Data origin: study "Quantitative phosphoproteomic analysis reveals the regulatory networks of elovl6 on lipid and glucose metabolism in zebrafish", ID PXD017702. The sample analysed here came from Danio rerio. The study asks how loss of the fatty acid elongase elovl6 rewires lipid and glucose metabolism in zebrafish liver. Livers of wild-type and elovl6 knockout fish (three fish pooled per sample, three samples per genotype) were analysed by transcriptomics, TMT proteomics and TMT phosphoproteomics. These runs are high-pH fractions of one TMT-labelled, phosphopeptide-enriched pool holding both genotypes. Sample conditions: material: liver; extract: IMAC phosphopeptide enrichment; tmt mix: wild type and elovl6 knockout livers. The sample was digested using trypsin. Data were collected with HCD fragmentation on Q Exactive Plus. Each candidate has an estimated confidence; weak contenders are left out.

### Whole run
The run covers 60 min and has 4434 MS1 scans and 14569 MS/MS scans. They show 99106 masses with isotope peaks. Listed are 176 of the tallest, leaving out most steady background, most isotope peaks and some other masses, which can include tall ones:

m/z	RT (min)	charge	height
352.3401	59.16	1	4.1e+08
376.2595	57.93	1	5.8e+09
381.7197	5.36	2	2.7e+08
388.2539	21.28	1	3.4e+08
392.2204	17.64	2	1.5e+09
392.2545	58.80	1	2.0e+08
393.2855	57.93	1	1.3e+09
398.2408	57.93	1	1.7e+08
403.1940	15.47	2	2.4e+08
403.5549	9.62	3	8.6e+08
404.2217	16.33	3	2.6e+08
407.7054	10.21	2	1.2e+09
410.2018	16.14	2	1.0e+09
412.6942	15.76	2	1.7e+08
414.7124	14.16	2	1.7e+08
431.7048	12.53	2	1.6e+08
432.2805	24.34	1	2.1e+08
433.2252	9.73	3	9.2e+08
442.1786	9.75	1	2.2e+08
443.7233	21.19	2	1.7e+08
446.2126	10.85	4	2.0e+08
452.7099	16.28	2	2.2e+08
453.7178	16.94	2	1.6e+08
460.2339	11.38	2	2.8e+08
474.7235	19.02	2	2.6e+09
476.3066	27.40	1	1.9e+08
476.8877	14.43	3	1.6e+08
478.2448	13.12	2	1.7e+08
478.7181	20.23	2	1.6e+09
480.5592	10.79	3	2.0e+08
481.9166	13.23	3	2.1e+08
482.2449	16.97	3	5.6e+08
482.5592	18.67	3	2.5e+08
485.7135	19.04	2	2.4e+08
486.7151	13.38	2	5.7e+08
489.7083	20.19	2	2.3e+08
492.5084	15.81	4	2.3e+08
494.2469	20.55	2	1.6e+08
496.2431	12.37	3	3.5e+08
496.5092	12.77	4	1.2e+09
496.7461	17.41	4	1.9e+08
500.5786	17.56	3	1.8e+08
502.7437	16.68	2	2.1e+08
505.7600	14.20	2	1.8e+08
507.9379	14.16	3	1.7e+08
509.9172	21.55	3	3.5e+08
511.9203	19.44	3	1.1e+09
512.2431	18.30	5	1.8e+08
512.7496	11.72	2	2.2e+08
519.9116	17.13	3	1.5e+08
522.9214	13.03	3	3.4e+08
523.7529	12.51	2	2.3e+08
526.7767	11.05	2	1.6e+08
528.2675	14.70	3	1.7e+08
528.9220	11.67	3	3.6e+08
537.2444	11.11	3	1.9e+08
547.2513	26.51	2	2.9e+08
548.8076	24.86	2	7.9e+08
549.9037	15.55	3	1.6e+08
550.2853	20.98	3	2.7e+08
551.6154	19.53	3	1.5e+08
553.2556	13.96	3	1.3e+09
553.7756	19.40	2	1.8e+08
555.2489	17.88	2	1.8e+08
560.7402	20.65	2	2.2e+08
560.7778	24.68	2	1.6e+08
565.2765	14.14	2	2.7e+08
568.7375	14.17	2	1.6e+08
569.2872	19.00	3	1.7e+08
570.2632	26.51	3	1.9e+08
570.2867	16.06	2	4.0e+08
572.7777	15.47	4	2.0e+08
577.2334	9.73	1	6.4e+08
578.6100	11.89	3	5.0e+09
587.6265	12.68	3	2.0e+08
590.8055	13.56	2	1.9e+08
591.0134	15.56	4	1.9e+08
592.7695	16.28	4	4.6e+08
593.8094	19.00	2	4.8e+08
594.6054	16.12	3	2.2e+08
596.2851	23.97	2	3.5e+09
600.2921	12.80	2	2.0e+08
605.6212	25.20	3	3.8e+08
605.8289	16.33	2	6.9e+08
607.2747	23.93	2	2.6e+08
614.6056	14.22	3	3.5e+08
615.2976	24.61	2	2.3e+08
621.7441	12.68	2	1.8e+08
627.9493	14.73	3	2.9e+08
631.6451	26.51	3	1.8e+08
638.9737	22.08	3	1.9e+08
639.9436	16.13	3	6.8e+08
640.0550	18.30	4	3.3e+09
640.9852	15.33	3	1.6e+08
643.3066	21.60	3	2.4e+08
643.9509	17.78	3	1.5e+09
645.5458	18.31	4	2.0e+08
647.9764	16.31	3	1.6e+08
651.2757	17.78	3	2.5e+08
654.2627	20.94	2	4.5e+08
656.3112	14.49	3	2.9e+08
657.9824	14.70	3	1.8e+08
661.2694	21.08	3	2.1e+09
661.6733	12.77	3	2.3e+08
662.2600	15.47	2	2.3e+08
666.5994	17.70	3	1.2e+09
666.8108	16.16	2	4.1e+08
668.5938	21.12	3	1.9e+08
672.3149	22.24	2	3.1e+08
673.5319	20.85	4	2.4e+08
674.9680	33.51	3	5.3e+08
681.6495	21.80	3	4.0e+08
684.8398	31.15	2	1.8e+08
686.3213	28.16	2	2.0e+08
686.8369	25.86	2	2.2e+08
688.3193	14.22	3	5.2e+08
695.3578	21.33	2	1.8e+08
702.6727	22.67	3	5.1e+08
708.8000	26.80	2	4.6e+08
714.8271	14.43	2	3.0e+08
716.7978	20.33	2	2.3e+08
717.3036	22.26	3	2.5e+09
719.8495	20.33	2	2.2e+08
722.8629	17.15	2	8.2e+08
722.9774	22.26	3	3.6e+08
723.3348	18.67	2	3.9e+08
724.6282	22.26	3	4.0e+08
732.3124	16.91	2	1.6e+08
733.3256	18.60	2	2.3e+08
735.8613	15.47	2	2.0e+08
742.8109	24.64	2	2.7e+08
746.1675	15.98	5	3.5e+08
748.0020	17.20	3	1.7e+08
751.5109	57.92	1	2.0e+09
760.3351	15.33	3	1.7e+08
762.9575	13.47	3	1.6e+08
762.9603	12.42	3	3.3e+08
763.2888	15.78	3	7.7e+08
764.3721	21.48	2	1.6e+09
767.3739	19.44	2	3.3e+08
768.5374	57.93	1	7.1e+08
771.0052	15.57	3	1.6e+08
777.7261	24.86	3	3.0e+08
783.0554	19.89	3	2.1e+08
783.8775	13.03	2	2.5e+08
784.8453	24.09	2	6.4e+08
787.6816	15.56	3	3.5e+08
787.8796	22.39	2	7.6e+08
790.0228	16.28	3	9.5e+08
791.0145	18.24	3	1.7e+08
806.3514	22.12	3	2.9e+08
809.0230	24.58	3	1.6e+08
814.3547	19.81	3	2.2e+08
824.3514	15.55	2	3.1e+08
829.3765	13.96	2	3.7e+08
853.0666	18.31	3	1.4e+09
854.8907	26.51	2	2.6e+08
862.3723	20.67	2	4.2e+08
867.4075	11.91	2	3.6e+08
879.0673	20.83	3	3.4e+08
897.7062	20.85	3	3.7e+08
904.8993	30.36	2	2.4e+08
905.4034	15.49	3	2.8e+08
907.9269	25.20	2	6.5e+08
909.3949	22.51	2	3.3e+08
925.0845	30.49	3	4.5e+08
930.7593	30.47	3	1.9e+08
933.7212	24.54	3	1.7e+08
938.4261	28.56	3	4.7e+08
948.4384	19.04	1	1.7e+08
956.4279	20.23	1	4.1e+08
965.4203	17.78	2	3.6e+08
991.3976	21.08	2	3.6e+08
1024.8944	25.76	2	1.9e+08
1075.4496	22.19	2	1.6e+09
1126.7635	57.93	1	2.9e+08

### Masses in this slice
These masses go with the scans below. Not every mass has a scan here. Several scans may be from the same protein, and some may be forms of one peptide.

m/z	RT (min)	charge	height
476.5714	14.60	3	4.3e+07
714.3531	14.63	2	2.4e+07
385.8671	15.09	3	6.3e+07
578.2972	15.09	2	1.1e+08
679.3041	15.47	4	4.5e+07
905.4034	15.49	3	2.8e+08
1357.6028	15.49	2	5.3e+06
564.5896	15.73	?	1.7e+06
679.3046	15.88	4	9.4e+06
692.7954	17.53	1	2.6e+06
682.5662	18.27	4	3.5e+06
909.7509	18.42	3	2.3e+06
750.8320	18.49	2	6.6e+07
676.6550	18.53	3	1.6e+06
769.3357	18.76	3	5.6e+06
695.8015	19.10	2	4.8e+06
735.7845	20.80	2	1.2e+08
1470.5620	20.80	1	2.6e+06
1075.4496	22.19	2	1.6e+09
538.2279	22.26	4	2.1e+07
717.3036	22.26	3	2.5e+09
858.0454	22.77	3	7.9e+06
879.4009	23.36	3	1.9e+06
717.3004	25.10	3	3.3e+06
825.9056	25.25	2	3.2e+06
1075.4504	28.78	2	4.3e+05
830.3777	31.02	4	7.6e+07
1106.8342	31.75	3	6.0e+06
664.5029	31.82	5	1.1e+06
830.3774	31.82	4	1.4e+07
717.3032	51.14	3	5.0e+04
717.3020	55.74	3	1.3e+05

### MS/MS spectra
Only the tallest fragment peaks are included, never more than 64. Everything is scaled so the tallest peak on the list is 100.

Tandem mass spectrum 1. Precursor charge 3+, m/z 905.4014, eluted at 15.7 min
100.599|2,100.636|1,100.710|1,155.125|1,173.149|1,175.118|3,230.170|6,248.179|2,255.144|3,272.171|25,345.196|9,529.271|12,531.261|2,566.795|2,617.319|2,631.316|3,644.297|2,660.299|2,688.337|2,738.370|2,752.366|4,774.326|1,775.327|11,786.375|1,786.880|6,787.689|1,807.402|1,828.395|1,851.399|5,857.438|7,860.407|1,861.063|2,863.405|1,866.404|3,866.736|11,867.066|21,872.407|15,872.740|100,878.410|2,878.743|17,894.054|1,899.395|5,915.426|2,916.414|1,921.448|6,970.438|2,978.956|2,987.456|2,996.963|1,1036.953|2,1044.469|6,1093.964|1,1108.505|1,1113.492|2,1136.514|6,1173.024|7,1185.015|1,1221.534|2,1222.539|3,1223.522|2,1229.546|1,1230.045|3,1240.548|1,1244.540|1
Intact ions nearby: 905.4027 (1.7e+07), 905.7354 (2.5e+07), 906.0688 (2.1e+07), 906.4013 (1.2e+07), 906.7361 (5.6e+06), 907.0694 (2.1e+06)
Interpreted peaks:
- 175.118: y1 +R
- 272.171: y2 +P
- 529.271: y4 +QE
- 828.395: y7 +GQN
- 915.426: y8 +S
- 1044.469: y9 +E
- 970.438: y14^2
- 345.196: b1 +[TMT6plex]-D
- 531.261: b3 +GE
- 660.299: b4 +E
- 775.327: b5 +D
- 566.795: b6^2 +K[TMT6plex]
- 631.316: b7^2 +E
- 688.337: b8^2 +N
- 752.366: b9^2 +Q
- 255.144: y2-NH3
- 1113.492: y10-H3PO4
- 921.448: y14-H3PO4^2
- 978.956: y15-H3PO4^2
- 1136.514: y18-H3PO4^2
- 786.880: b10-H3PO4^2
- 851.399: b11-H3PO4^2
- 987.456: b14-H3PO4^2
- 1108.505: b16-H3PO4^2
- 1173.024: b17-H3PO4^2
- 872.740: parent-H3PO4^3
- 899.395: parent-H2O^3
- 230.170: cleaved tag
Candidate peptides:
* [TMT6plex]-DGEEDK[TMT6plex]ENQS[Phospho]ESGQNQEPR [confident]

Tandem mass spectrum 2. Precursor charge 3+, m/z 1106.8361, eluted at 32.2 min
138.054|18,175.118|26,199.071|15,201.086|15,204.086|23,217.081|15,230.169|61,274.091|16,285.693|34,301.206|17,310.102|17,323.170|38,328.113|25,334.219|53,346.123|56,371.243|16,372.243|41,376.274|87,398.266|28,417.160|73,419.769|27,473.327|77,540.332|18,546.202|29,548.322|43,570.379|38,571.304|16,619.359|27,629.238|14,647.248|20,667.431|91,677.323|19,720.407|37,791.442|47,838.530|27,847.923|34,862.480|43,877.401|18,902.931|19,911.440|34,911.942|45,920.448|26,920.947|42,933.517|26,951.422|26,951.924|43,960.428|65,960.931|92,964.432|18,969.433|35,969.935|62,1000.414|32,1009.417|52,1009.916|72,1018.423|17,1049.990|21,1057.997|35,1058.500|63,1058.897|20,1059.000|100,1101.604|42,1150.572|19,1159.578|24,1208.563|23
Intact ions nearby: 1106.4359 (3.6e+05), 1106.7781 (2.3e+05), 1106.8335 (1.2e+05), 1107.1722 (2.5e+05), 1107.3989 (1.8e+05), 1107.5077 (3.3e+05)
Interpreted peaks:
- 376.274: y1 +K[TMT6plex]
- 548.322: y3 +GD
- 619.359: y4 +A
- 720.407: y5 +T
- 791.442: y6 +A
- 862.480: y7 +A
- 933.517: y8 +A
- 1101.604: y10 +PA
- 1208.563: y23^2
- 217.081: b2 +[Acetyl]-SS
- 346.123: b3 +E
- 417.160: b4 +A
- 546.202: b5 +E
- 647.248: b6 +T
- 1000.414: b9 +QQP
- 1159.578: y23-H3PO4^2
- 199.071: b2-H2O
- 328.113: b3-H2O
- 629.238: b6-H2O
- 323.170: int QPP
- 230.169: cleaved tag
Candidate peptides:
* [Acetyl]-SSEAETQQPPQPAADAESPSS[Phospho]PAAAATAGDK[TMT6plex] [possible]
* [Acetyl]-SSEAETQQPPQPAADAES[Phospho]PSSPAAAATAGDK[TMT6plex] [possible]
* [Acetyl]-SSEAETQQPPQPAADAESPS[Phospho]SPAAAATAGDK[TMT6plex] [unlikely]
Localization is not certain.

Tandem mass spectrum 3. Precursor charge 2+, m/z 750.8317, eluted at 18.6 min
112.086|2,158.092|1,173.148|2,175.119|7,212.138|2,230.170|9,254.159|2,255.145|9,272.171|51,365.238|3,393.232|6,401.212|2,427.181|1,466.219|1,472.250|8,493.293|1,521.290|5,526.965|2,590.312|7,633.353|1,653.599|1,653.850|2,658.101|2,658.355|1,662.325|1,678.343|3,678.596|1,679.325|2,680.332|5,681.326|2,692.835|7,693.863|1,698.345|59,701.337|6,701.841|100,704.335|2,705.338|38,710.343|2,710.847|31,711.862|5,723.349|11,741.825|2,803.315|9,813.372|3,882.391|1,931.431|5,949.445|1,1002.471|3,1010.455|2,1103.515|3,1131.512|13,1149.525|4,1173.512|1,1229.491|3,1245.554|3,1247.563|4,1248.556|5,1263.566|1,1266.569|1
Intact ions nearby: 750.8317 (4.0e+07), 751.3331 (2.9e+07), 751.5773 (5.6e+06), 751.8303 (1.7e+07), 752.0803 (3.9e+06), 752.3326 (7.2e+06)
Interpreted peaks:
- 175.119: y1 +R
- 272.171: y2 +P
- 401.212: y3 +E
- 472.250: y4 +A
- 698.345: y6 +PE
- 813.372: y7 +D
- 393.232: b1 +[TMT6plex]-Y
- 521.290: b2 +Q
- 803.315: b4 +S[Phospho]D
- 1229.491: b8
- 158.092: y1-NH3
- 254.159: y2-H2O
- 255.145: y2-NH3
- 680.332: y6-H2O
- 882.391: y8-H3PO4
- 1010.455: y9-H3PO4
- 590.312: b3-H3PO4
- 705.338: b4-H3PO4
- 931.431: b6-H3PO4
- 1002.471: b7-H3PO4
- 1131.512: b8-H3PO4
- 365.238: a1
- 493.293: a2
- 701.841: parent-H3PO4^2
- 741.825: parent-H2O^2
- 427.181: int PEAE
- 112.086: Imm-R-NH3
- 230.170: cleaved tag
Candidate peptides:
* [TMT6plex]-YQS[Phospho]DPEAEPR [confident]

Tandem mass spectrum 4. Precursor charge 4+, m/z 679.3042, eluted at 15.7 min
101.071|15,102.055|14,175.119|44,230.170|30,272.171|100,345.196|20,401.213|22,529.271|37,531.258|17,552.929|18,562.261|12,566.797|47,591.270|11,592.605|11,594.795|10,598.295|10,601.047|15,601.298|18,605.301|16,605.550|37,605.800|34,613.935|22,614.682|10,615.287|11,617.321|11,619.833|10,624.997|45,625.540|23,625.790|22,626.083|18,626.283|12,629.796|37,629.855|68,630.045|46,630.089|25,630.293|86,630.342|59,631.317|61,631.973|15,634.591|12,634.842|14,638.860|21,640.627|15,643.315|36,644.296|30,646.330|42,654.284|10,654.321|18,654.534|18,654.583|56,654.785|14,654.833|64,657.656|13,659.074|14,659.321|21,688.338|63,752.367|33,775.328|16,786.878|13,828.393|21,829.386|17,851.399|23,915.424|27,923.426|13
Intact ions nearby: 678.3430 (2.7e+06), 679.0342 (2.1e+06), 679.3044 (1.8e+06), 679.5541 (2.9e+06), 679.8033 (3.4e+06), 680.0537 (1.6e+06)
Same neutral mass as scan 1, in a different charge state and at about the same time. Recurring here: that scan's b7^2, b8^2, b9^2, y1, y2, y4, y7 and y8.
Interpreted peaks:
- 175.119: y1 +R
- 272.171: y2 +P
- 401.213: y3 +E
- 529.271: y4 +Q
- 643.315: y5 +N
- 828.393: y7 +GQ
- 915.424: y8 +S
- 345.196: b1 +[TMT6plex]-D
- 531.258: b3 +GE
- 775.328: b5 +ED
- 566.797: b6^2 +K[TMT6plex]
- 631.317: b7^2 +E
- 688.338: b8^2 +N
- 752.367: b9^2 +Q
- 626.283: y5-NH3
- 786.878: b10-H3PO4^2
- 851.399: b11-H3PO4^2
- 923.426: b13-H3PO4^2
- 101.071: Imm-Q
- 102.055: Imm-E
- 230.170: cleaved tag
Candidate peptides:
* [TMT6plex]-DGEEDK[TMT6plex]ENQS[Phospho]ESGQNQEPR [confident]

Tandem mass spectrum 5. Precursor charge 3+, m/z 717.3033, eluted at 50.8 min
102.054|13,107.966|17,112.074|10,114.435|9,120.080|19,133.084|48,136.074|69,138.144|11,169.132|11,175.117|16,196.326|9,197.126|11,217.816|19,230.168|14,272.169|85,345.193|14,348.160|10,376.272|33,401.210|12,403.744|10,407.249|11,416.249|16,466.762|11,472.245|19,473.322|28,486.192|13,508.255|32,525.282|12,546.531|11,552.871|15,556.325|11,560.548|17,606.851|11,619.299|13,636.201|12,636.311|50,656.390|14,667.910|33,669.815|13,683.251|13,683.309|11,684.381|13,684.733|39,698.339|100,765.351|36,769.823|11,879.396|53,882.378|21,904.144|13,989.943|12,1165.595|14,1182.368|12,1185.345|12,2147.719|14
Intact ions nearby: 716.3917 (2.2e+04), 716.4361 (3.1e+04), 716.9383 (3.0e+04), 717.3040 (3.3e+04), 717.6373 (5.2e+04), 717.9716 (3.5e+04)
Compared with scan 3, the neutral mass is about 649.24 Da heavier. The peaks in common include scan 3's y1, y2, y3, y4 and y6.
Interpreted peaks:
- 175.117: y1 +R
- 272.169: y2 +P
- 401.210: y3 +E
- 472.245: y4 +A
- 698.339: y6 +PE
- 345.193: b1 +[TMT6plex]-D
- 508.255: b2 +Y
- 636.311: b3 +Q
- 765.351: b4 +E
- 879.396: b5 +N
- 882.378: y8-H3PO4
- 102.054: Imm-E
- 136.074: Imm-Y
- 230.168: cleaved tag
Candidate peptides:
* [TMT6plex]-DYQENYQS[Phospho]DPEAEPR [probable]

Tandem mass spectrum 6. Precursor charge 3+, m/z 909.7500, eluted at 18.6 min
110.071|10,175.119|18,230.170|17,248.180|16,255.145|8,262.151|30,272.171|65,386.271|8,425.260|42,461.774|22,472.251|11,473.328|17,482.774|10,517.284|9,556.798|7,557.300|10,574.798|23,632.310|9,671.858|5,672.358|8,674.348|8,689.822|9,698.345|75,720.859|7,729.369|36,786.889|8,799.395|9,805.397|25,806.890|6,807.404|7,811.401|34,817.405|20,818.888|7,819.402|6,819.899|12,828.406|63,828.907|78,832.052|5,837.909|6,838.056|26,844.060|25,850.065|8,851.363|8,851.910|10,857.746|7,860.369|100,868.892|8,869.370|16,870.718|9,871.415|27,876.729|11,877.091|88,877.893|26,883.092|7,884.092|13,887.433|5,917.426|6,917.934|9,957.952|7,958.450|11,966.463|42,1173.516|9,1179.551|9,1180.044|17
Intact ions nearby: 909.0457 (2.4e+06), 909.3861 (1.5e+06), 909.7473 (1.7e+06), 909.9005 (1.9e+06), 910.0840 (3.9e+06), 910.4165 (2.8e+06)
Relative to scan 5, the neutral mass is about 577.34 Da heavier. Recurring here: scan 5's y1, y2, y4 and y6.
Interpreted peaks:
- 175.119: y1 +R
- 272.171: y2 +P
- 472.251: y4 +AE
- 698.345: y6 +PE
- 386.271: b1 +[TMT6plex]-R
- 461.774: b6^2
- 671.858: b9^2 +YQE
- 255.145: y2-NH3
- 1173.516: y10-H3PO4
- 966.463: b14-H3PO4^2
- 1179.551: b18-H3PO4^2
- 877.091: parent-H3PO4^3
- 230.170: cleaved tag
- 672.358: b9^2 13C
- 1180.044: b18-H3PO4^2 13C
Candidate peptides:
* [TMT6plex]-RAPPRDYQENYQS[Phospho]DPEAEPR [probable]

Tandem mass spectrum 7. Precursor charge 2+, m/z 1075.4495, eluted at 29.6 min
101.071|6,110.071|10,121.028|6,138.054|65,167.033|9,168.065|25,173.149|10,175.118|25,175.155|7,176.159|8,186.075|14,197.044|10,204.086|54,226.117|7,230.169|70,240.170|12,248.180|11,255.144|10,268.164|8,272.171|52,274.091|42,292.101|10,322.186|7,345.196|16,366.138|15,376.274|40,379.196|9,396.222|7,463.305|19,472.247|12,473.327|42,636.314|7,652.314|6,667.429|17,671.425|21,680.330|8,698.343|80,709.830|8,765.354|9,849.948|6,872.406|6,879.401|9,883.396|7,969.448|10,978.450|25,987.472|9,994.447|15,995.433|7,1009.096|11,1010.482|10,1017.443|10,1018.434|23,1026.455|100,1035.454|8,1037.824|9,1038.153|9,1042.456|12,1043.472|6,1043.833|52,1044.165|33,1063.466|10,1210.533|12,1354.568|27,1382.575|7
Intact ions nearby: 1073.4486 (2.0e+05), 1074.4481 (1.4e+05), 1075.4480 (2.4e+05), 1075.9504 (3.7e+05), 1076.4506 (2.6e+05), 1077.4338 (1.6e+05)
Same neutral mass as scan 5, in a different charge state, but 21 min earlier. The peaks in common include scan 5's b1, b3, b4, b5, y1, y2, y4 and y6.
Interpreted peaks:
- 175.118: y1 +R
- 272.171: y2 +P
- 472.247: y4 +AE
- 698.343: y6 +PE
- 345.196: b1 +[TMT6plex]-D
- 636.314: b3 +YQ
- 765.354: b4 +E
- 879.401: b5 +N
- 1042.456: b6 +Y
- 255.144: y2-NH3
- 680.330: y6-H2O
- 1354.568: b9-H3PO4
- 1026.455: parent-H3PO4^2
- 101.071: Imm-Q
- 230.169: cleaved tag
Candidate peptides:
* [TMT6plex]-DYQENYQS[Phospho]DPEAEPR [confident]

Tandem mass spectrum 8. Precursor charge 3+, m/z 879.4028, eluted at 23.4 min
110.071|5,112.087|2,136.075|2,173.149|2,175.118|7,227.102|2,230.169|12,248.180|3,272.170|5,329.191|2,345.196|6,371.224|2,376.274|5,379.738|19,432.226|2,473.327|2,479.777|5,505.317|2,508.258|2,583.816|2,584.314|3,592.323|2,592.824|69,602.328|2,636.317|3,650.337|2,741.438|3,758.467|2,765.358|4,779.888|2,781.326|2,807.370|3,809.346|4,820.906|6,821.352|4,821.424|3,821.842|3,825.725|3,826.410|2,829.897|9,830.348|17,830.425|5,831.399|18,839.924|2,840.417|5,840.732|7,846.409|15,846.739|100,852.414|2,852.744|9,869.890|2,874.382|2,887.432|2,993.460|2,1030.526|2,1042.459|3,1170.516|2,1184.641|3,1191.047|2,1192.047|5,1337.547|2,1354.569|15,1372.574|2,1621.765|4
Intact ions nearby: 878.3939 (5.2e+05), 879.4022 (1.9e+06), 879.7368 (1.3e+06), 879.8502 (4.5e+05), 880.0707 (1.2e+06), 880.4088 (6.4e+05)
Relative to scan 5, the neutral mass is about 486.30 Da heavier. Recurring here: that scan's b1, b2, b3 and b4. Shifted by that mass: that scan's y2 to 758.467 (y4 here), y6 to 1184.641 (y8 here).
Interpreted peaks:
- 376.274: y1 +K[TMT6plex]
- 505.317: y2 +E
- 758.467: y4 +PR
- 379.738: y4^2
- 479.777: y6^2 +AE
- 1184.641: y8 +PE
- 592.824: y8^2
- 650.337: y9^2 +D
- 345.196: b1 +[TMT6plex]-D
- 508.258: b2 +Y
- 636.317: b3 +Q
- 765.358: b4 +E
- 1042.459: b6 +NY
- 1170.516: b7 +Q
- 741.438: y4-NH3
- 371.224: y4-NH3^2
- 583.816: y8-H2O^2
- 584.314: y8-NH3^2
- 887.432: y13-H3PO4^2
- 1354.569: b9-H3PO4
- 846.739: parent-H3PO4^3
- 227.102: int PE
- 112.087: Imm-R-NH3
- 136.075: Imm-Y
- 230.169: cleaved tag
Candidate peptides:
* [TMT6plex]-DYQENYQS[Phospho]DPEAEPREK[TMT6plex] [confident]

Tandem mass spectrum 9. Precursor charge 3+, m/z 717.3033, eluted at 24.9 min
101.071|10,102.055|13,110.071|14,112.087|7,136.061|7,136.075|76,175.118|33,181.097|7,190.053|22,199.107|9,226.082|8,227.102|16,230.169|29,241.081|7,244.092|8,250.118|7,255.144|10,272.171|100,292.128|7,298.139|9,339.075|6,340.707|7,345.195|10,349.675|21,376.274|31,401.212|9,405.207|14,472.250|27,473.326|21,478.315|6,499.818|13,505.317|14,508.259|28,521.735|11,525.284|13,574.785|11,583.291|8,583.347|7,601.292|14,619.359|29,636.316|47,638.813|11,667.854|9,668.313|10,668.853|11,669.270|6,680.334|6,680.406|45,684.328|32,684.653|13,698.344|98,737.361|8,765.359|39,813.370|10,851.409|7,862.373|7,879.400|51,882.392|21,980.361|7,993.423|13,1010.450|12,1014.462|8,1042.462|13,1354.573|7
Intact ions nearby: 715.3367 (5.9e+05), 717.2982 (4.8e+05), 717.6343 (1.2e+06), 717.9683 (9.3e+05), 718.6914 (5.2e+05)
Same precursor as scan 5, but 26 min earlier. Recurring here: that scan's b3, b4, b5, y1, y2, y3, y4 and y6.
Interpreted peaks:
- 175.118: y1 +R
- 272.171: y2 +P
- 401.212: y3 +E
- 472.250: y4 +A
- 601.292: y5 +E
- 698.344: y6 +P
- 349.675: y6^2
- 813.370: y7 +D
- 980.361: y8 +S[Phospho]
- 345.195: b1 +[TMT6plex]-D
- 508.259: b2 +Y
- 636.316: b3 +Q
- 765.359: b4 +E
- 879.400: b5 +N
- 1042.462: b6 +Y
- 255.144: y2-NH3
- 680.334: y6-H2O
- 882.392: y8-H3PO4
- 1010.450: y9-H3PO4
- 862.373: b5-NH3
- 1354.573: b9-H3PO4
- 737.361: a4
- 851.409: a5
- 1014.462: a6
- 199.107: int PE-CO
- 226.082: int EN-H2O
- 227.102: int PE
- 244.092: int EN
- 292.128: int YQ
- 298.139: int PEA
- 101.071: Imm-Q
- 102.055: Imm-E
- 112.087: Imm-R-NH3
- 136.075: Imm-Y
- 230.169: cleaved tag
Candidate peptides:
* [TMT6plex]-DYQENYQS[Phospho]DPEAEPR [confident]

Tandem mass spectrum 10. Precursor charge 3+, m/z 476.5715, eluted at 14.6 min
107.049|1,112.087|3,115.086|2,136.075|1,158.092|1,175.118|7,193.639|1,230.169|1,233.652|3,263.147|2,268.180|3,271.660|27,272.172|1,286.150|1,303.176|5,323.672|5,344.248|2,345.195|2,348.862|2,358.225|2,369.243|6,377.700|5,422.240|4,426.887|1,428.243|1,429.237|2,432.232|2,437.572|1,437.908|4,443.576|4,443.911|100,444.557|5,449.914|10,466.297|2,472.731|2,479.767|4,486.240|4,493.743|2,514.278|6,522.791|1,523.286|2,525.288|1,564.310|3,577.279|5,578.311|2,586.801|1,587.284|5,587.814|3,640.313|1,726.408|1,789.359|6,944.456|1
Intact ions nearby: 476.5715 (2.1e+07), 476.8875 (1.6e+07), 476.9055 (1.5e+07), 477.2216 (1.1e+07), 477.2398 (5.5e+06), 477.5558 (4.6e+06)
Interpreted peaks:
- 175.118: y1 +R
- 303.176: y2 +Q
- 193.639: b1^2 +[TMT6plex]-R
- 479.767: b6^2
- 158.092: y1-NH3
- 286.150: y2-NH3
- 486.240: y4-H3PO4
- 587.284: y5-H3PO4
- 944.456: y8-H3PO4
- 472.731: y8-H3PO4^2
- 466.297: b2-NH3
- 233.652: b2-NH3^2
- 726.408: b4-NH3
- 514.278: b7-H3PO4^2
- 578.311: b8-H3PO4^2
- 443.911: parent-H3PO4^3
- 112.087: Imm-R-NH3
- 136.075: Imm-Y
- 230.169: cleaved tag
Candidate peptides:
* [TMT6plex]-RPPYTNS[Phospho]QR [probable]

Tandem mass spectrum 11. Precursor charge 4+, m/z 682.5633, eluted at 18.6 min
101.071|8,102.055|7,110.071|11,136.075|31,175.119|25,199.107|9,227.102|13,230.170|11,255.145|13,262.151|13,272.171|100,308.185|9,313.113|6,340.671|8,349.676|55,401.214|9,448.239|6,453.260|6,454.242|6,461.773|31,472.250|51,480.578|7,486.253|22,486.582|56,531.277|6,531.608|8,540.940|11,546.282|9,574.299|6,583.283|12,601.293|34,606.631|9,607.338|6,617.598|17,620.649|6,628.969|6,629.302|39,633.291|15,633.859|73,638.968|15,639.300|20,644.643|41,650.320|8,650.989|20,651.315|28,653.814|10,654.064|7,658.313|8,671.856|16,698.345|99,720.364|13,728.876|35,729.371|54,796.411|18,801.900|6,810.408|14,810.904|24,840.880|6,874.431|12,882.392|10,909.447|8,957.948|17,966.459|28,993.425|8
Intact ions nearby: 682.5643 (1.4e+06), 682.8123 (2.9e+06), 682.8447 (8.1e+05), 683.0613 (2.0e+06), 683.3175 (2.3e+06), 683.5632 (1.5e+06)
Same neutral mass as scan 6, at another charge and at about the same time. The peaks in common include scan 6's b6^2, b9^2, y1, y2, y4 and y6.
Interpreted peaks:
- 175.119: y1 +R
- 272.171: y2 +P
- 401.214: y3 +E
- 472.250: y4 +A
- 601.293: y5 +E
- 698.345: y6 +P
- 349.676: y6^2
- 461.773: b6^2
- 308.185: b6^3
- 607.338: b8^2 +YQ
- 671.856: b9^2 +E
- 448.239: b9^3
- 728.876: b10^2 +N
- 486.253: b10^3
- 810.408: b11^2 +Y
- 874.431: b12^2 +Q
- 255.145: y2-NH3
- 454.242: y4-H2O
- 583.283: y5-H2O
- 340.671: y6-H2O^2
- 882.392: y8-H3PO4
- 453.260: b6-NH3^2
- 720.364: b10-NH3^2
- 801.900: b11-NH3^2
- 966.459: b14-H3PO4^2
- 199.107: int PE-CO
- 227.102: int PE
- 629.302: int PPRDY
- 101.071: Imm-Q
- 102.055: Imm-E
- 136.075: Imm-Y
- 230.170: cleaved tag
- 729.371: b10^2 13C
- 810.904: b11^2 13C
Candidate peptides:
* [TMT6plex]-RAPPRDYQENYQS[Phospho]DPEAEPR [confident]

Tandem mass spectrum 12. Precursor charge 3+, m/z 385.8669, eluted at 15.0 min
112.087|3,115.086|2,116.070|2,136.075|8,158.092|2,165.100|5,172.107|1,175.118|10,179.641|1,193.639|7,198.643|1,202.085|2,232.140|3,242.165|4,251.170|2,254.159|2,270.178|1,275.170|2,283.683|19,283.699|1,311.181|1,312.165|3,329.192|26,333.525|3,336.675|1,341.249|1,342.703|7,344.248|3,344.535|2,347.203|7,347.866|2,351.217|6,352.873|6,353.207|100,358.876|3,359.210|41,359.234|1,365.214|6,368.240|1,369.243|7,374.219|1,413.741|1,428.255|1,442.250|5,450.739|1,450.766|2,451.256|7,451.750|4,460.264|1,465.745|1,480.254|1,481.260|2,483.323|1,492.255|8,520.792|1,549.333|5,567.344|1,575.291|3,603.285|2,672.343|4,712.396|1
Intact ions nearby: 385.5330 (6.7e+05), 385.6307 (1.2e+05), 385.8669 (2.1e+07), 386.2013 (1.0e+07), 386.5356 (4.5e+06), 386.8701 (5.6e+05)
Interpreted peaks:
- 175.118: y1 +R
- 232.140: y2 +G
- 329.192: y3 +P
- 165.100: y3^2
- 492.255: y4 +Y
- 193.639: b1^2 +[TMT6plex]-R
- 483.323: b2 +P
- 242.165: b2^2
- 158.092: y1-NH3
- 311.181: y3-H2O
- 312.165: y3-NH3
- 575.291: y5-H3PO4
- 672.343: y6-H3PO4
- 336.675: y6-H3PO4^2
- 283.683: b3-H3PO4^2
- 365.214: b4-H3PO4^2
- 413.741: b5-H3PO4^2
- 442.250: b6-H3PO4^2
- 353.207: parent-H3PO4^3
- 112.087: Imm-R-NH3
- 136.075: Imm-Y
Candidate peptides:
* [TMT6plex]-RPT[Phospho]YPGR [confident]

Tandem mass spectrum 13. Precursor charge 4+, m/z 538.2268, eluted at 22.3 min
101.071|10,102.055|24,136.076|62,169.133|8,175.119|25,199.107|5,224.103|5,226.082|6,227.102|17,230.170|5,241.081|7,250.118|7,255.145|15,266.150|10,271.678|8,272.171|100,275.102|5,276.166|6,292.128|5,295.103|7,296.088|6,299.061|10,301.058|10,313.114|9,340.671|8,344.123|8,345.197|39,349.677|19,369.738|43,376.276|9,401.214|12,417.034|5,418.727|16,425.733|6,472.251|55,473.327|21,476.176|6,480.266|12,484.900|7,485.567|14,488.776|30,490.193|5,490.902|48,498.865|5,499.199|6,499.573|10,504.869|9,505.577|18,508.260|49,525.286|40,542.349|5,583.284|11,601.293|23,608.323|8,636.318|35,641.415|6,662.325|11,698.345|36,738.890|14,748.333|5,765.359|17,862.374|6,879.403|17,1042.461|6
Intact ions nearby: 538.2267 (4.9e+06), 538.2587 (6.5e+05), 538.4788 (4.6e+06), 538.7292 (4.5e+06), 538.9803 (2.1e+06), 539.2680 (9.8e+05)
The same neutral mass as scan 7, at another charge, but 7 min earlier. Shared peaks include that scan's b3, b4, b5, b6, y1, y2, y4 and y6.
Interpreted peaks:
- 175.119: y1 +R
- 272.171: y2 +P
- 401.214: y3 +E
- 472.251: y4 +A
- 601.293: y5 +E
- 698.345: y6 +P
- 349.677: y6^2
- 345.197: b1 +[TMT6plex]-D
- 508.260: b2 +Y
- 636.318: b3 +Q
- 765.359: b4 +E
- 879.403: b5 +N
- 1042.461: b6 +Y
- 255.145: y2-NH3
- 583.284: y5-H2O
- 340.671: y6-H2O^2
- 748.333: b4-NH3
- 862.374: b5-NH3
- 480.266: a2
- 608.323: a3
- 199.107: int PE-CO
- 227.102: int PE
- 292.128: int YQ
- 101.071: Imm-Q
- 102.055: Imm-E
- 136.076: Imm-Y
- 230.170: cleaved tag
Candidate peptides:
* [TMT6plex]-DYQENYQS[Phospho]DPEAEPR [probable]

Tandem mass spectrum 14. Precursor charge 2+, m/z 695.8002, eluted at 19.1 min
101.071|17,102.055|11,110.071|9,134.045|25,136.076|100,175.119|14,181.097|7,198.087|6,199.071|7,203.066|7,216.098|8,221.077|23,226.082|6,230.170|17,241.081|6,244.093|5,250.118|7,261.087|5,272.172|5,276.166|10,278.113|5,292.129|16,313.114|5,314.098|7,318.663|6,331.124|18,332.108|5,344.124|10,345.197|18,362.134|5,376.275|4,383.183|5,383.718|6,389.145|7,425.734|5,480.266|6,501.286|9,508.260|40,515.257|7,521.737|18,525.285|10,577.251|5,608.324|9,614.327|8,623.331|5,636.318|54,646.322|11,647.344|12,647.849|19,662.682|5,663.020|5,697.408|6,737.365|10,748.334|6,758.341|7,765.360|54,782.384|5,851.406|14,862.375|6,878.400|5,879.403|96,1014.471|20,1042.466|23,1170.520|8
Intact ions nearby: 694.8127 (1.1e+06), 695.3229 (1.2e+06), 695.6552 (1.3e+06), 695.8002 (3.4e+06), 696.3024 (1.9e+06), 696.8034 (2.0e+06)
Compared with scan 13, this peptide measures about 759.29 Da lighter. The peaks in common include scan 13's b1, b2, b3, b4, b5 and b6.
Interpreted peaks:
- 134.045: y1 +D
- 221.077: y2 +S
- 345.197: b1 +[TMT6plex]-D
- 508.260: b2 +Y
- 636.318: b3 +Q
- 765.360: b4 +E
- 879.403: b5 +N
- 1042.466: b6 +Y
- 1170.520: b7 +Q
- 203.066: y2-H2O
- 331.124: y3-H2O
- 332.108: y3-NH3
- 748.334: b4-NH3
- 862.375: b5-NH3
- 480.266: a2
- 608.324: a3
- 737.365: a4
- 851.406: a5
- 1014.471: a6
- 198.087: int QS-H2O
- 216.098: int QS
- 226.082: int EN-H2O
- 244.093: int EN
- 250.118: int NY-CO
- 278.113: int NY
- 292.129: int YQ
- 101.071: Imm-Q
- 102.055: Imm-E
- 136.076: Imm-Y
- 230.170: cleaved tag
Candidate peptides:
* [TMT6plex]-DYQENYQSD [confident]

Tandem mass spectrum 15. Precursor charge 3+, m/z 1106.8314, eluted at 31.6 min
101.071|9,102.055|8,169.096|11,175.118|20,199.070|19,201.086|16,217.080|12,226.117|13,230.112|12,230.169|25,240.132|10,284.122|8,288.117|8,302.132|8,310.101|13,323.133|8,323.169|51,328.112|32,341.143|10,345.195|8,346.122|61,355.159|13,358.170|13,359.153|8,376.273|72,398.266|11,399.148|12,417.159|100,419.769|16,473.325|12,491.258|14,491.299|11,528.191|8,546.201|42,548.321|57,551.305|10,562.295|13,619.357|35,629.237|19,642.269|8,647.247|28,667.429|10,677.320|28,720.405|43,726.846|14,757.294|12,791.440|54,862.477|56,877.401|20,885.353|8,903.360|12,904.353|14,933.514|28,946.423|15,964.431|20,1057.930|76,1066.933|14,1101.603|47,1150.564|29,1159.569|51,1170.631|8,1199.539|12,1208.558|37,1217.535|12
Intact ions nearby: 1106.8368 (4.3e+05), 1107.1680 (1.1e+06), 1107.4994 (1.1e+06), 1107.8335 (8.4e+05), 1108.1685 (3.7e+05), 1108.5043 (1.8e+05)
Interpreted peaks:
- 376.273: y1 +K[TMT6plex]
- 491.299: y2 +D
- 548.321: y3 +G
- 619.357: y4 +A
- 720.405: y5 +T
- 791.440: y6 +A
- 862.477: y7 +A
- 933.514: y8 +A
- 1101.603: y10 +PA
- 551.305: y10^2
- 726.846: y13^2 +PSS[Phospho]
- 1208.558: y23^2
- 217.080: b2 +[Acetyl]-SS
- 346.122: b3 +E
- 417.159: b4 +A
- 546.201: b5 +E
- 647.247: b6 +T
- 903.360: b8 +QQ
- 1170.631: y11-H3PO4
- 1159.569: y23-H3PO4^2
- 199.070: b2-H2O
- 328.112: b3-H2O
- 399.148: b4-H2O
- 528.191: b5-H2O
- 629.237: b6-H2O
- 757.294: b7-H2O
- 885.353: b8-H2O
- 102.055: a1
- 169.096: int PA
- 201.086: int EA
- 226.117: int QP
- 230.112: int TQ
- 240.132: int PAA
- 284.122: int AET-H2O
- 288.117: int SEA
- 302.132: int AET
- 323.169: int QPP
- 341.143: int ETQ-H2O
- 355.159: int PAAD
- 358.170: int TQQ
- 359.153: int ETQ
- 491.258: int PPQPA
- 562.295: int PPQPAA
- 101.071: Imm-Q
- 230.169: cleaved tag
Candidate peptides:
* [Acetyl]-SSEAETQQPPQPAADAESPSS[Phospho]PAAAATAGDK[TMT6plex] [probable]
* [Acetyl]-SSEAETQQPPQPAADAESPS[Phospho]SPAAAATAGDK[TMT6plex] [unlikely]
Localization is not certain.

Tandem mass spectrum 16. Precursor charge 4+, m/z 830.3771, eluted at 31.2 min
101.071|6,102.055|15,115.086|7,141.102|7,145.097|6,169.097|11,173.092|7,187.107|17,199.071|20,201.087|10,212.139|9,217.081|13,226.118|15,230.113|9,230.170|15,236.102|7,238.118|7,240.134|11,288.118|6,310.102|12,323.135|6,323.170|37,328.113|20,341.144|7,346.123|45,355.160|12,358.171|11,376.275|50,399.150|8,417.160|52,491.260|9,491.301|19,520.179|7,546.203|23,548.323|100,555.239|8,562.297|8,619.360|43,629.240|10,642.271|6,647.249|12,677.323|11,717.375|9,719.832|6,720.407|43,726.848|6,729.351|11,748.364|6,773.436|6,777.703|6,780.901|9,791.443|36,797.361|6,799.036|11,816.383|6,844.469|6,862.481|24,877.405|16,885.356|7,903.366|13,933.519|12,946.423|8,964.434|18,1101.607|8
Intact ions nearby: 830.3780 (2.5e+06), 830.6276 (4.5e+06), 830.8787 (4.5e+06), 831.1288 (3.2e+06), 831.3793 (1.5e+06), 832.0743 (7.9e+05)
The same neutral mass as scan 15, in a different charge state and at about the same time. The peaks in common include that scan's y3, y4, y5, y6, y7, y8, y10 and y13^2.
Interpreted peaks:
- 376.275: y1 +K[TMT6plex]
- 491.301: y2 +D
- 548.323: y3 +G
- 619.360: y4 +A
- 720.407: y5 +T
- 791.443: y6 +A
- 862.481: y7 +A
- 933.519: y8 +A
- 1101.607: y10 +PA
- 726.848: y13^2 +PSS[Phospho]
- 217.081: b2 +[Acetyl]-SS
- 346.123: b3 +E
- 417.160: b4 +A
- 546.203: b5 +E
- 647.249: b6 +T
- 903.366: b8 +QQ
- 773.436: y6-H2O
- 844.469: y7-H2O
- 199.071: b2-H2O
- 328.113: b3-H2O
- 399.150: b4-H2O
- 629.240: b6-H2O
- 885.356: b8-H2O
- 102.055: a1
- 141.102: int PA-CO
- 145.097: int AT-CO
- 169.097: int PA
- 173.092: int AT
- 201.087: int EA
- 226.118: int QP
- 230.113: int TQ
- 240.134: int PAA
- 288.118: int SEA
- 323.170: int QPP
- 355.160: int PAAD
- 358.171: int TQQ
- 491.260: int PPQPA
- 520.179: int PSS[Phospho]PA
- 555.239: int PAADAE
- 562.297: int PPQPAA
- 101.071: Imm-Q
- 230.170: cleaved tag
Candidate peptides:
* [Acetyl]-SSEAETQQPPQPAADAESPSS[Phospho]PAAAATAGDK[TMT6plex] [possible]
* [Acetyl]-SSEAETQQPPQPAADAES[Phospho]PSSPAAAATAGDK[TMT6plex] [unlikely]
* [Acetyl]-SSEAETQQPPQPAADAESPS[Phospho]SPAAAATAGDK[TMT6plex] [unlikely]
Localization is not certain.

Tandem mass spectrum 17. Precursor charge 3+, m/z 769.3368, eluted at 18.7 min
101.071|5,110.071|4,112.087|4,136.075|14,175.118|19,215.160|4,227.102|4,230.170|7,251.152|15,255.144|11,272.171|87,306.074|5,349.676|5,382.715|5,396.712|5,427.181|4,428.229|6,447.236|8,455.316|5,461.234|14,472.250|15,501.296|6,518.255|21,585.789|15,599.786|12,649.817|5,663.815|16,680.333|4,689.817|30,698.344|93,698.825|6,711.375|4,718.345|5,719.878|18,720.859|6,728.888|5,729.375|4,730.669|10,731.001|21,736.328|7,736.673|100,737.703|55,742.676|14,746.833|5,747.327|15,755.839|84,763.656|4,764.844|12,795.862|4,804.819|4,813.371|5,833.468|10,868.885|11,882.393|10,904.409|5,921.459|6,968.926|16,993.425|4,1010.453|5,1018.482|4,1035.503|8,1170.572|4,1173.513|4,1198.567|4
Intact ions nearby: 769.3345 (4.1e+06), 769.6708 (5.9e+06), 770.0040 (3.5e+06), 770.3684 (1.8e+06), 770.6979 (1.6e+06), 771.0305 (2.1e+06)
Against scan 5, this peptide measures about 156.10 Da heavier. The peaks in common include that scan's y1, y2, y4 and y6. Shifted by that mass: scan 5's b1 to 501.296 (b2 here), b4 to 921.459 (b5 here), b5 to 1035.503 (b6 here).
Interpreted peaks:
- 175.118: y1 +R
- 272.171: y2 +P
- 472.250: y4 +AE
- 698.344: y6 +PE
- 349.676: y6^2
- 813.371: y7 +D
- 501.296: b2 +[TMT6plex]-RD
- 251.152: b2^2
- 396.712: b4^2 +YQ
- 921.459: b5 +E
- 461.234: b5^2
- 1035.503: b6 +N
- 518.255: b6^2
- 1198.567: b7 +Y
- 599.786: b7^2
- 663.815: b8^2 +Q
- 255.144: y2-NH3
- 680.333: y6-H2O
- 882.393: y8-H3PO4
- 1010.453: y9-H3PO4
- 1173.513: y10-H3PO4
- 1018.482: b6-NH3
- 755.839: b10-H3PO4^2
- 868.885: b12-H3PO4^2
- 904.409: b13-H3PO4^2
- 968.926: b14-H3PO4^2
- 1170.572: a7
- 736.673: parent-H3PO4^3
- 763.656: parent-NH3^3
- 227.102: int PE
- 427.181: int PEAE
- 101.071: Imm-Q
- 112.087: Imm-R-NH3
- 136.075: Imm-Y
- 230.170: cleaved tag
Candidate peptides:
* [TMT6plex]-RDYQENYQS[Phospho]DPEAEPR [confident]

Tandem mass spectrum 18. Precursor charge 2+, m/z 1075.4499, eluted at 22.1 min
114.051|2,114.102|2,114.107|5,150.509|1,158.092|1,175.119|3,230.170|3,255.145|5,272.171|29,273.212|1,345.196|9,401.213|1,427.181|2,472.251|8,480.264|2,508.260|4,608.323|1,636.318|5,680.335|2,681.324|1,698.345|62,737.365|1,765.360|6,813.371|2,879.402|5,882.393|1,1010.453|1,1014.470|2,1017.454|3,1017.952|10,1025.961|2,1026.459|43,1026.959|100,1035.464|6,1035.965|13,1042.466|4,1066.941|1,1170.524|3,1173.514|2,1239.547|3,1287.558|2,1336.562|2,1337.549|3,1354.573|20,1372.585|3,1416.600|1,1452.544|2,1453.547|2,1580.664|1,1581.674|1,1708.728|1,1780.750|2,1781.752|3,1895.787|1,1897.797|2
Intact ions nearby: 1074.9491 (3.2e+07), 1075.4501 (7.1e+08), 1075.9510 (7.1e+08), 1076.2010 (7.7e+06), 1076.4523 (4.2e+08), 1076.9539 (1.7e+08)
Same precursor as scan 7, but 8 min earlier. Recurring here: scan 7's b3, b4, b5, b6, y1, y2, y4 and y6.
Interpreted peaks:
- 175.119: y1 +R
- 272.171: y2 +P
- 401.213: y3 +E
- 472.251: y4 +A
- 698.345: y6 +PE
- 813.371: y7 +D
- 345.196: b1 +[TMT6plex]-D
- 508.260: b2 +Y
- 636.318: b3 +Q
- 765.360: b4 +E
- 879.402: b5 +N
- 1042.466: b6 +Y
- 1170.524: b7 +Q
- 1452.544: b9 +S[Phospho]D
- 158.092: y1-NH3
- 255.145: y2-NH3
- 680.335: y6-H2O
- 681.324: y6-NH3
- 882.393: y8-H3PO4
- 1010.453: y9-H3PO4
- 1173.514: y10-H3PO4
- 1287.558: y11-H3PO4
- 1416.600: y12-H3PO4
- 1239.547: b8-H3PO4
- 1354.573: b9-H3PO4
- 1580.664: b11-H3PO4
- 1780.750: b13-H3PO4
- 480.264: a2
- 608.323: a3
- 737.365: a4
- 1014.470: a6
- 1026.459: parent-H3PO4^2
- 1066.941: parent-NH3^2
- 427.181: int PEAE
- 230.170: cleaved tag
- 1026.959: parent-H3PO4^2 13C
- 1453.547: b9 13C
- 1581.674: b11-H3PO4 13C
- 1781.752: b13-H3PO4 13C
Candidate peptides:
* [TMT6plex]-DYQENYQS[Phospho]DPEAEPR [confident]

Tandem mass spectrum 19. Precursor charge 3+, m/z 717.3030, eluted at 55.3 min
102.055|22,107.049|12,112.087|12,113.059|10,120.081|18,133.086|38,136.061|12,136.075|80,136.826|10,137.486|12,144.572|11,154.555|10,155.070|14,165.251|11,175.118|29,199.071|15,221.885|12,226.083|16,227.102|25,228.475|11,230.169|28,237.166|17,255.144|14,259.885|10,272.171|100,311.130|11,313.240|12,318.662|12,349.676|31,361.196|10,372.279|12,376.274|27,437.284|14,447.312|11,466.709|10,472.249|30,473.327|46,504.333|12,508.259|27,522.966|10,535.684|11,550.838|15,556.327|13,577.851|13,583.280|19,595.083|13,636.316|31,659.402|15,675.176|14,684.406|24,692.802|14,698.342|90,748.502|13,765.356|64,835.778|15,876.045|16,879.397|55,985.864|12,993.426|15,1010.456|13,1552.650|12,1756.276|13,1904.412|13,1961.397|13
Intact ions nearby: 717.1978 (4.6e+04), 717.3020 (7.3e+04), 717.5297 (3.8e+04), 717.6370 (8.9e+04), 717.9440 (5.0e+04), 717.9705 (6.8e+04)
Same precursor as scan 5, but 4 min later. Shared peaks include scan 5's b2, b3, b4, b5, y1, y2, y4 and y6.
Interpreted peaks:
- 175.118: y1 +R
- 272.171: y2 +P
- 472.249: y4 +AE
- 698.342: y6 +PE
- 349.676: y6^2
- 508.259: b2 +[TMT6plex]-DY
- 636.316: b3 +Q
- 765.356: b4 +E
- 879.397: b5 +N
- 255.144: y2-NH3
- 583.280: y5-H2O
- 1010.456: y9-H3PO4
- 227.102: int PE
- 102.055: Imm-E
- 112.087: Imm-R-NH3
- 136.075: Imm-Y
- 230.169: cleaved tag
Candidate peptides:
* [TMT6plex]-DYQENYQS[Phospho]DPEAEPR [likely]
* [TMT6plex]-DYQENY[Phospho]QSDPEAEPR [unlikely]
Localization is not certain.

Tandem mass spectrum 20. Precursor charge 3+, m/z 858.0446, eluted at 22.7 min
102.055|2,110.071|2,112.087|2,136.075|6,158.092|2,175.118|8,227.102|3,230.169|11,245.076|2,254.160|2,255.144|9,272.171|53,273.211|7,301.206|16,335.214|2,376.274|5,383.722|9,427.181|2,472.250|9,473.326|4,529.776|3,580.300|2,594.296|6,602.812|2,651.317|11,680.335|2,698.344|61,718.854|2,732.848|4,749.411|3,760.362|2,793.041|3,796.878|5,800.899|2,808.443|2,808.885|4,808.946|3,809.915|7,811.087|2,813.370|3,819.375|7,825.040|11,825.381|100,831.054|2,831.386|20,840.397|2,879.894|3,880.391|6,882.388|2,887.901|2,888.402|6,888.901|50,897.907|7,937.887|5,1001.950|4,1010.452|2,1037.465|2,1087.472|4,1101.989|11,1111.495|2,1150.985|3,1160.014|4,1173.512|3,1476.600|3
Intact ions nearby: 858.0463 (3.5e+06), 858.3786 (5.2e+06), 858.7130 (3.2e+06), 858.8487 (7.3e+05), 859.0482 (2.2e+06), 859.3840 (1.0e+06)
Relative to scan 11, the neutral mass is about 155.11 Da lighter. Shared peaks include that scan's y1, y2, y4 and y6. Moved by the same mass, divided by the ion's charge: that scan's b8^2 to 529.776 (b7^2 here), b9^2 to 594.296 (b8^2 here), b10^2 to 651.317 (b9^2 here).
Interpreted peaks:
- 175.118: y1 +R
- 272.171: y2 +P
- 472.250: y4 +AE
- 698.344: y6 +PE
- 813.370: y7 +D
- 301.206: b1 +[TMT6plex]-A
- 383.722: b5^2
- 529.776: b7^2 +YQ[Deamidated]
- 594.296: b8^2 +E
- 651.317: b9^2 +N
- 937.887: b13^2
- 1150.985: b17^2
- 158.092: y1-NH3
- 254.160: y2-H2O
- 255.144: y2-NH3
- 680.335: y6-H2O
- 882.388: y8-H2O
- 1010.452: y9-H2O
- 749.411: b5-NH3
- 273.211: a1
- 825.381: parent-H3PO4^3
- 227.102: int PE
- 427.181: int PEAE
- 102.055: Imm-E
- 112.087: Imm-R-NH3
- 136.075: Imm-Y
- 230.169: cleaved tag
Candidate peptides:
* [TMT6plex]-APPRDYQ[Deamidated]ENY[Phospho]QSDPEAEPR [probable]

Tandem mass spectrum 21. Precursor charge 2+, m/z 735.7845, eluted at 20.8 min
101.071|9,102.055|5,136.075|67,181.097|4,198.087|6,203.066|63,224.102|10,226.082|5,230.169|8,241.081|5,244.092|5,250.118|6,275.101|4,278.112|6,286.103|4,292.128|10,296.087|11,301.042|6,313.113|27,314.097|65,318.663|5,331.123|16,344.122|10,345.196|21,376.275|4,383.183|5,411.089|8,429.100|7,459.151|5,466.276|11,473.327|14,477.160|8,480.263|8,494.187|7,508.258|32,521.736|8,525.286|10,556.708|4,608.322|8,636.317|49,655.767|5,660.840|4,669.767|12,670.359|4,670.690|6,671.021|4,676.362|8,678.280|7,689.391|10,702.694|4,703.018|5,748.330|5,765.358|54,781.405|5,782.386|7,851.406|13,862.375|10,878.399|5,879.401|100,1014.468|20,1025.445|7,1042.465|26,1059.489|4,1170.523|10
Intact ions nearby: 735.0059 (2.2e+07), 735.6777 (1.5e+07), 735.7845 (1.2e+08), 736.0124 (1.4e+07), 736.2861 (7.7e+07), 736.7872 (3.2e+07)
Relative to scan 14, this peptide measures about 79.97 Da heavier. Shared peaks include that scan's b1, b2, b3, b4, b5, b6 and b7. Moved by the same mass: that scan's y2 to 301.042.
Interpreted peaks:
- 301.042: y2 +S[Phospho]D
- 429.100: y3 +Q
- 345.196: b1 +[TMT6plex]-D
- 508.258: b2 +Y
- 636.317: b3 +Q
- 765.358: b4 +E
- 879.401: b5 +N
- 1042.465: b6 +Y
- 1170.523: b7 +Q
- 203.066: y2-H3PO4
- 331.123: y3-H3PO4
- 411.089: y3-H2O
- 494.187: y4-H3PO4
- 748.330: b4-NH3
- 862.375: b5-NH3
- 1025.445: b6-NH3
- 480.263: a2
- 608.322: a3
- 851.406: a5
- 1014.468: a6
- 226.082: int EN-H2O
- 244.092: int EN
- 250.118: int NY-CO
- 278.112: int NY
- 292.128: int YQ
- 101.071: Imm-Q
- 102.055: Imm-E
- 136.075: Imm-Y
- 230.169: cleaved tag
Candidate peptides:
* [TMT6plex]-DYQENYQS[Phospho]D [confident]

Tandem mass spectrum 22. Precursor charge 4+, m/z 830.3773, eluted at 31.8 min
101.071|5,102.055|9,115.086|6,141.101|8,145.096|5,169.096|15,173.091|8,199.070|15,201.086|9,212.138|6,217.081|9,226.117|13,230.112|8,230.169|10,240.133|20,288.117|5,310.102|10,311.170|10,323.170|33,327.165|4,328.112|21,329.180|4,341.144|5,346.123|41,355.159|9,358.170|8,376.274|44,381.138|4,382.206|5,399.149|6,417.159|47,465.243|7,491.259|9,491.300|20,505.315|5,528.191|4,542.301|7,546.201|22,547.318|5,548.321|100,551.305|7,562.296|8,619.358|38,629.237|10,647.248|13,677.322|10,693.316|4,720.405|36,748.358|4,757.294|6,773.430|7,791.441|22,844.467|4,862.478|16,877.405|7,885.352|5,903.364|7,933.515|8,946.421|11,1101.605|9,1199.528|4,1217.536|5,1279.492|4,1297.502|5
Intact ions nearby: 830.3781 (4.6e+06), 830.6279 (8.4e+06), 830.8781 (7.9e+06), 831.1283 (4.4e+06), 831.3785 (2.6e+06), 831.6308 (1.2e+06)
Same neutral mass as scan 15, at another charge and at about the same time. A modification may sit on another residue here, which would move the fragments between the two sites. Shared peaks include that scan's y3, y4, y5, y6, y7, y8, y10 and y10^2.
Interpreted peaks:
- 376.274: y1 +K[TMT6plex]
- 491.300: y2 +D
- 548.321: y3 +G
- 619.358: y4 +A
- 720.405: y5 +T
- 791.441: y6 +A
- 862.478: y7 +A
- 933.515: y8 +A
- 1101.605: y10 +PA
- 551.305: y10^2
- 217.081: b2 +[Acetyl]-SS
- 346.123: b3 +E
- 417.159: b4 +A
- 546.201: b5 +E
- 647.248: b6 +T
- 903.364: b8 +QQ
- 773.430: y6-H2O
- 844.467: y7-H2O
- 542.301: y10-H2O^2
- 199.070: b2-H2O
- 328.112: b3-H2O
- 399.149: b4-H2O
- 528.191: b5-H2O
- 629.237: b6-H2O
- 757.294: b7-H2O
- 885.352: b8-H2O
- 102.055: a1
- 141.101: int PA-CO
- 145.096: int AT-CO
- 169.096: int PA
- 173.091: int AT
- 201.086: int EA
- 226.117: int QP
- 230.112: int TQ
- 240.133: int PAA
- 288.117: int SEA
- 311.170: int PAAA
- 323.170: int QPP
- 327.165: int SPAA
- 355.159: int PAAD
- 358.170: int TQQ
- 382.206: int PAAAA
- 465.243: int PQPAA
- 491.259: int PPQPA
- 562.296: int PPQPAA
- 101.071: Imm-Q
- 230.169: cleaved tag
Candidate peptides:
* [Acetyl]-SSEAETQQPPQPAADAES[Phospho]PSSPAAAATAGDK[TMT6plex] [likely]
* [Acetyl]-SSEAETQQPPQPAADAESPSS[Phospho]PAAAATAGDK[TMT6plex] [unlikely]
* [Acetyl]-SSEAETQQPPQPAADAESPS[Phospho]SPAAAATAGDK[TMT6plex] [unlikely]
Localization is not certain.

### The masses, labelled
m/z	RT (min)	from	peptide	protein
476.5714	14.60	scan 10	[TMT6plex]-RPPYTNS[Phospho]QR	ybx1
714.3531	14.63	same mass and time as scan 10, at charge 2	[TMT6plex]-RPPYTNS[Phospho]QR	ybx1
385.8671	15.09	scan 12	[TMT6plex]-RPT[Phospho]YPGR	ybx1
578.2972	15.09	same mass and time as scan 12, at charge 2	[TMT6plex]-RPT[Phospho]YPGR	ybx1
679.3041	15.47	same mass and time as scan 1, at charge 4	[TMT6plex]-DGEEDK[TMT6plex]ENQS[Phospho]ESGQNQEPR	ybx1
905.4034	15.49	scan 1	[TMT6plex]-DGEEDK[TMT6plex]ENQS[Phospho]ESGQNQEPR	ybx1
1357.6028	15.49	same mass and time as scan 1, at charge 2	[TMT6plex]-DGEEDK[TMT6plex]ENQS[Phospho]ESGQNQEPR	ybx1
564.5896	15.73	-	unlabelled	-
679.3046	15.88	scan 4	[TMT6plex]-DGEEDK[TMT6plex]ENQS[Phospho]ESGQNQEPR	ybx1
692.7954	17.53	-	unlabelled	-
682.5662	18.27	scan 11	[TMT6plex]-RAPPRDYQENYQS[Phospho]DPEAEPR	ybx1
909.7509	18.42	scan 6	[TMT6plex]-RAPPRDYQENYQS[Phospho]DPEAEPR	ybx1
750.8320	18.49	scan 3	[TMT6plex]-YQS[Phospho]DPEAEPR	ybx1
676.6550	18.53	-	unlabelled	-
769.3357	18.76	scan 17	[TMT6plex]-RDYQENYQS[Phospho]DPEAEPR	ybx1
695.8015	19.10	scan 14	[TMT6plex]-DYQENYQSD	ybx1
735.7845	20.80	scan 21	[TMT6plex]-DYQENYQS[Phospho]D	ybx1
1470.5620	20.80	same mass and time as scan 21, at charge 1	[TMT6plex]-DYQENYQS[Phospho]D	ybx1
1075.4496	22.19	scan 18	[TMT6plex]-DYQENYQS[Phospho]DPEAEPR	ybx1
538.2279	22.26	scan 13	[TMT6plex]-DYQENYQS[Phospho]DPEAEPR	ybx1
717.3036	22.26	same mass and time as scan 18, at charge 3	[TMT6plex]-DYQENYQS[Phospho]DPEAEPR	ybx1
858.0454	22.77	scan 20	[TMT6plex]-APPRDYQ[Deamidated]ENY[Phospho]QSDPEAEPR	ybx1
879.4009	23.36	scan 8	[TMT6plex]-DYQENYQS[Phospho]DPEAEPREK[TMT6plex]	ybx1
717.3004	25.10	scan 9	[TMT6plex]-DYQENYQS[Phospho]DPEAEPR	ybx1
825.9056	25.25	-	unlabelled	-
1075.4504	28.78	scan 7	[TMT6plex]-DYQENYQS[Phospho]DPEAEPR	ybx1
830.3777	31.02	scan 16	[Acetyl]-SSEAETQQPPQPAADAESPSS[Phospho]PAAAATAGDK[TMT6plex] (site uncertain)	ybx1
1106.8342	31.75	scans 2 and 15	[Acetyl]-SSEAETQQPPQPAADAESPSS[Phospho]PAAAATAGDK[TMT6plex] (site uncertain)	ybx1
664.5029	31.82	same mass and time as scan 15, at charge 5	[Acetyl]-SSEAETQQPPQPAADAESPSS[Phospho]PAAAATAGDK[TMT6plex] (site uncertain)	ybx1
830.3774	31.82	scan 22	[Acetyl]-SSEAETQQPPQPAADAES[Phospho]PSSPAAAATAGDK[TMT6plex] (site uncertain)	ybx1
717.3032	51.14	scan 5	[TMT6plex]-DYQENYQS[Phospho]DPEAEPR	ybx1
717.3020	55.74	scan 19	[TMT6plex]-DYQENYQS[Phospho]DPEAEPR (site uncertain)	ybx1

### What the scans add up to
- Scans 1, 2, 3, 4, 5, 6, 7, 8, 9, 10, 11, 12, 13, 14, 15, 16, 17, 18, 19, 20, 21 and 22: 11 peptides of Y-box-binding protein 1 (ybx1, B5DE31). These scans cover residues 2-32, 132-153, 171-177, 192-200 and 245-263 of its 310 residues.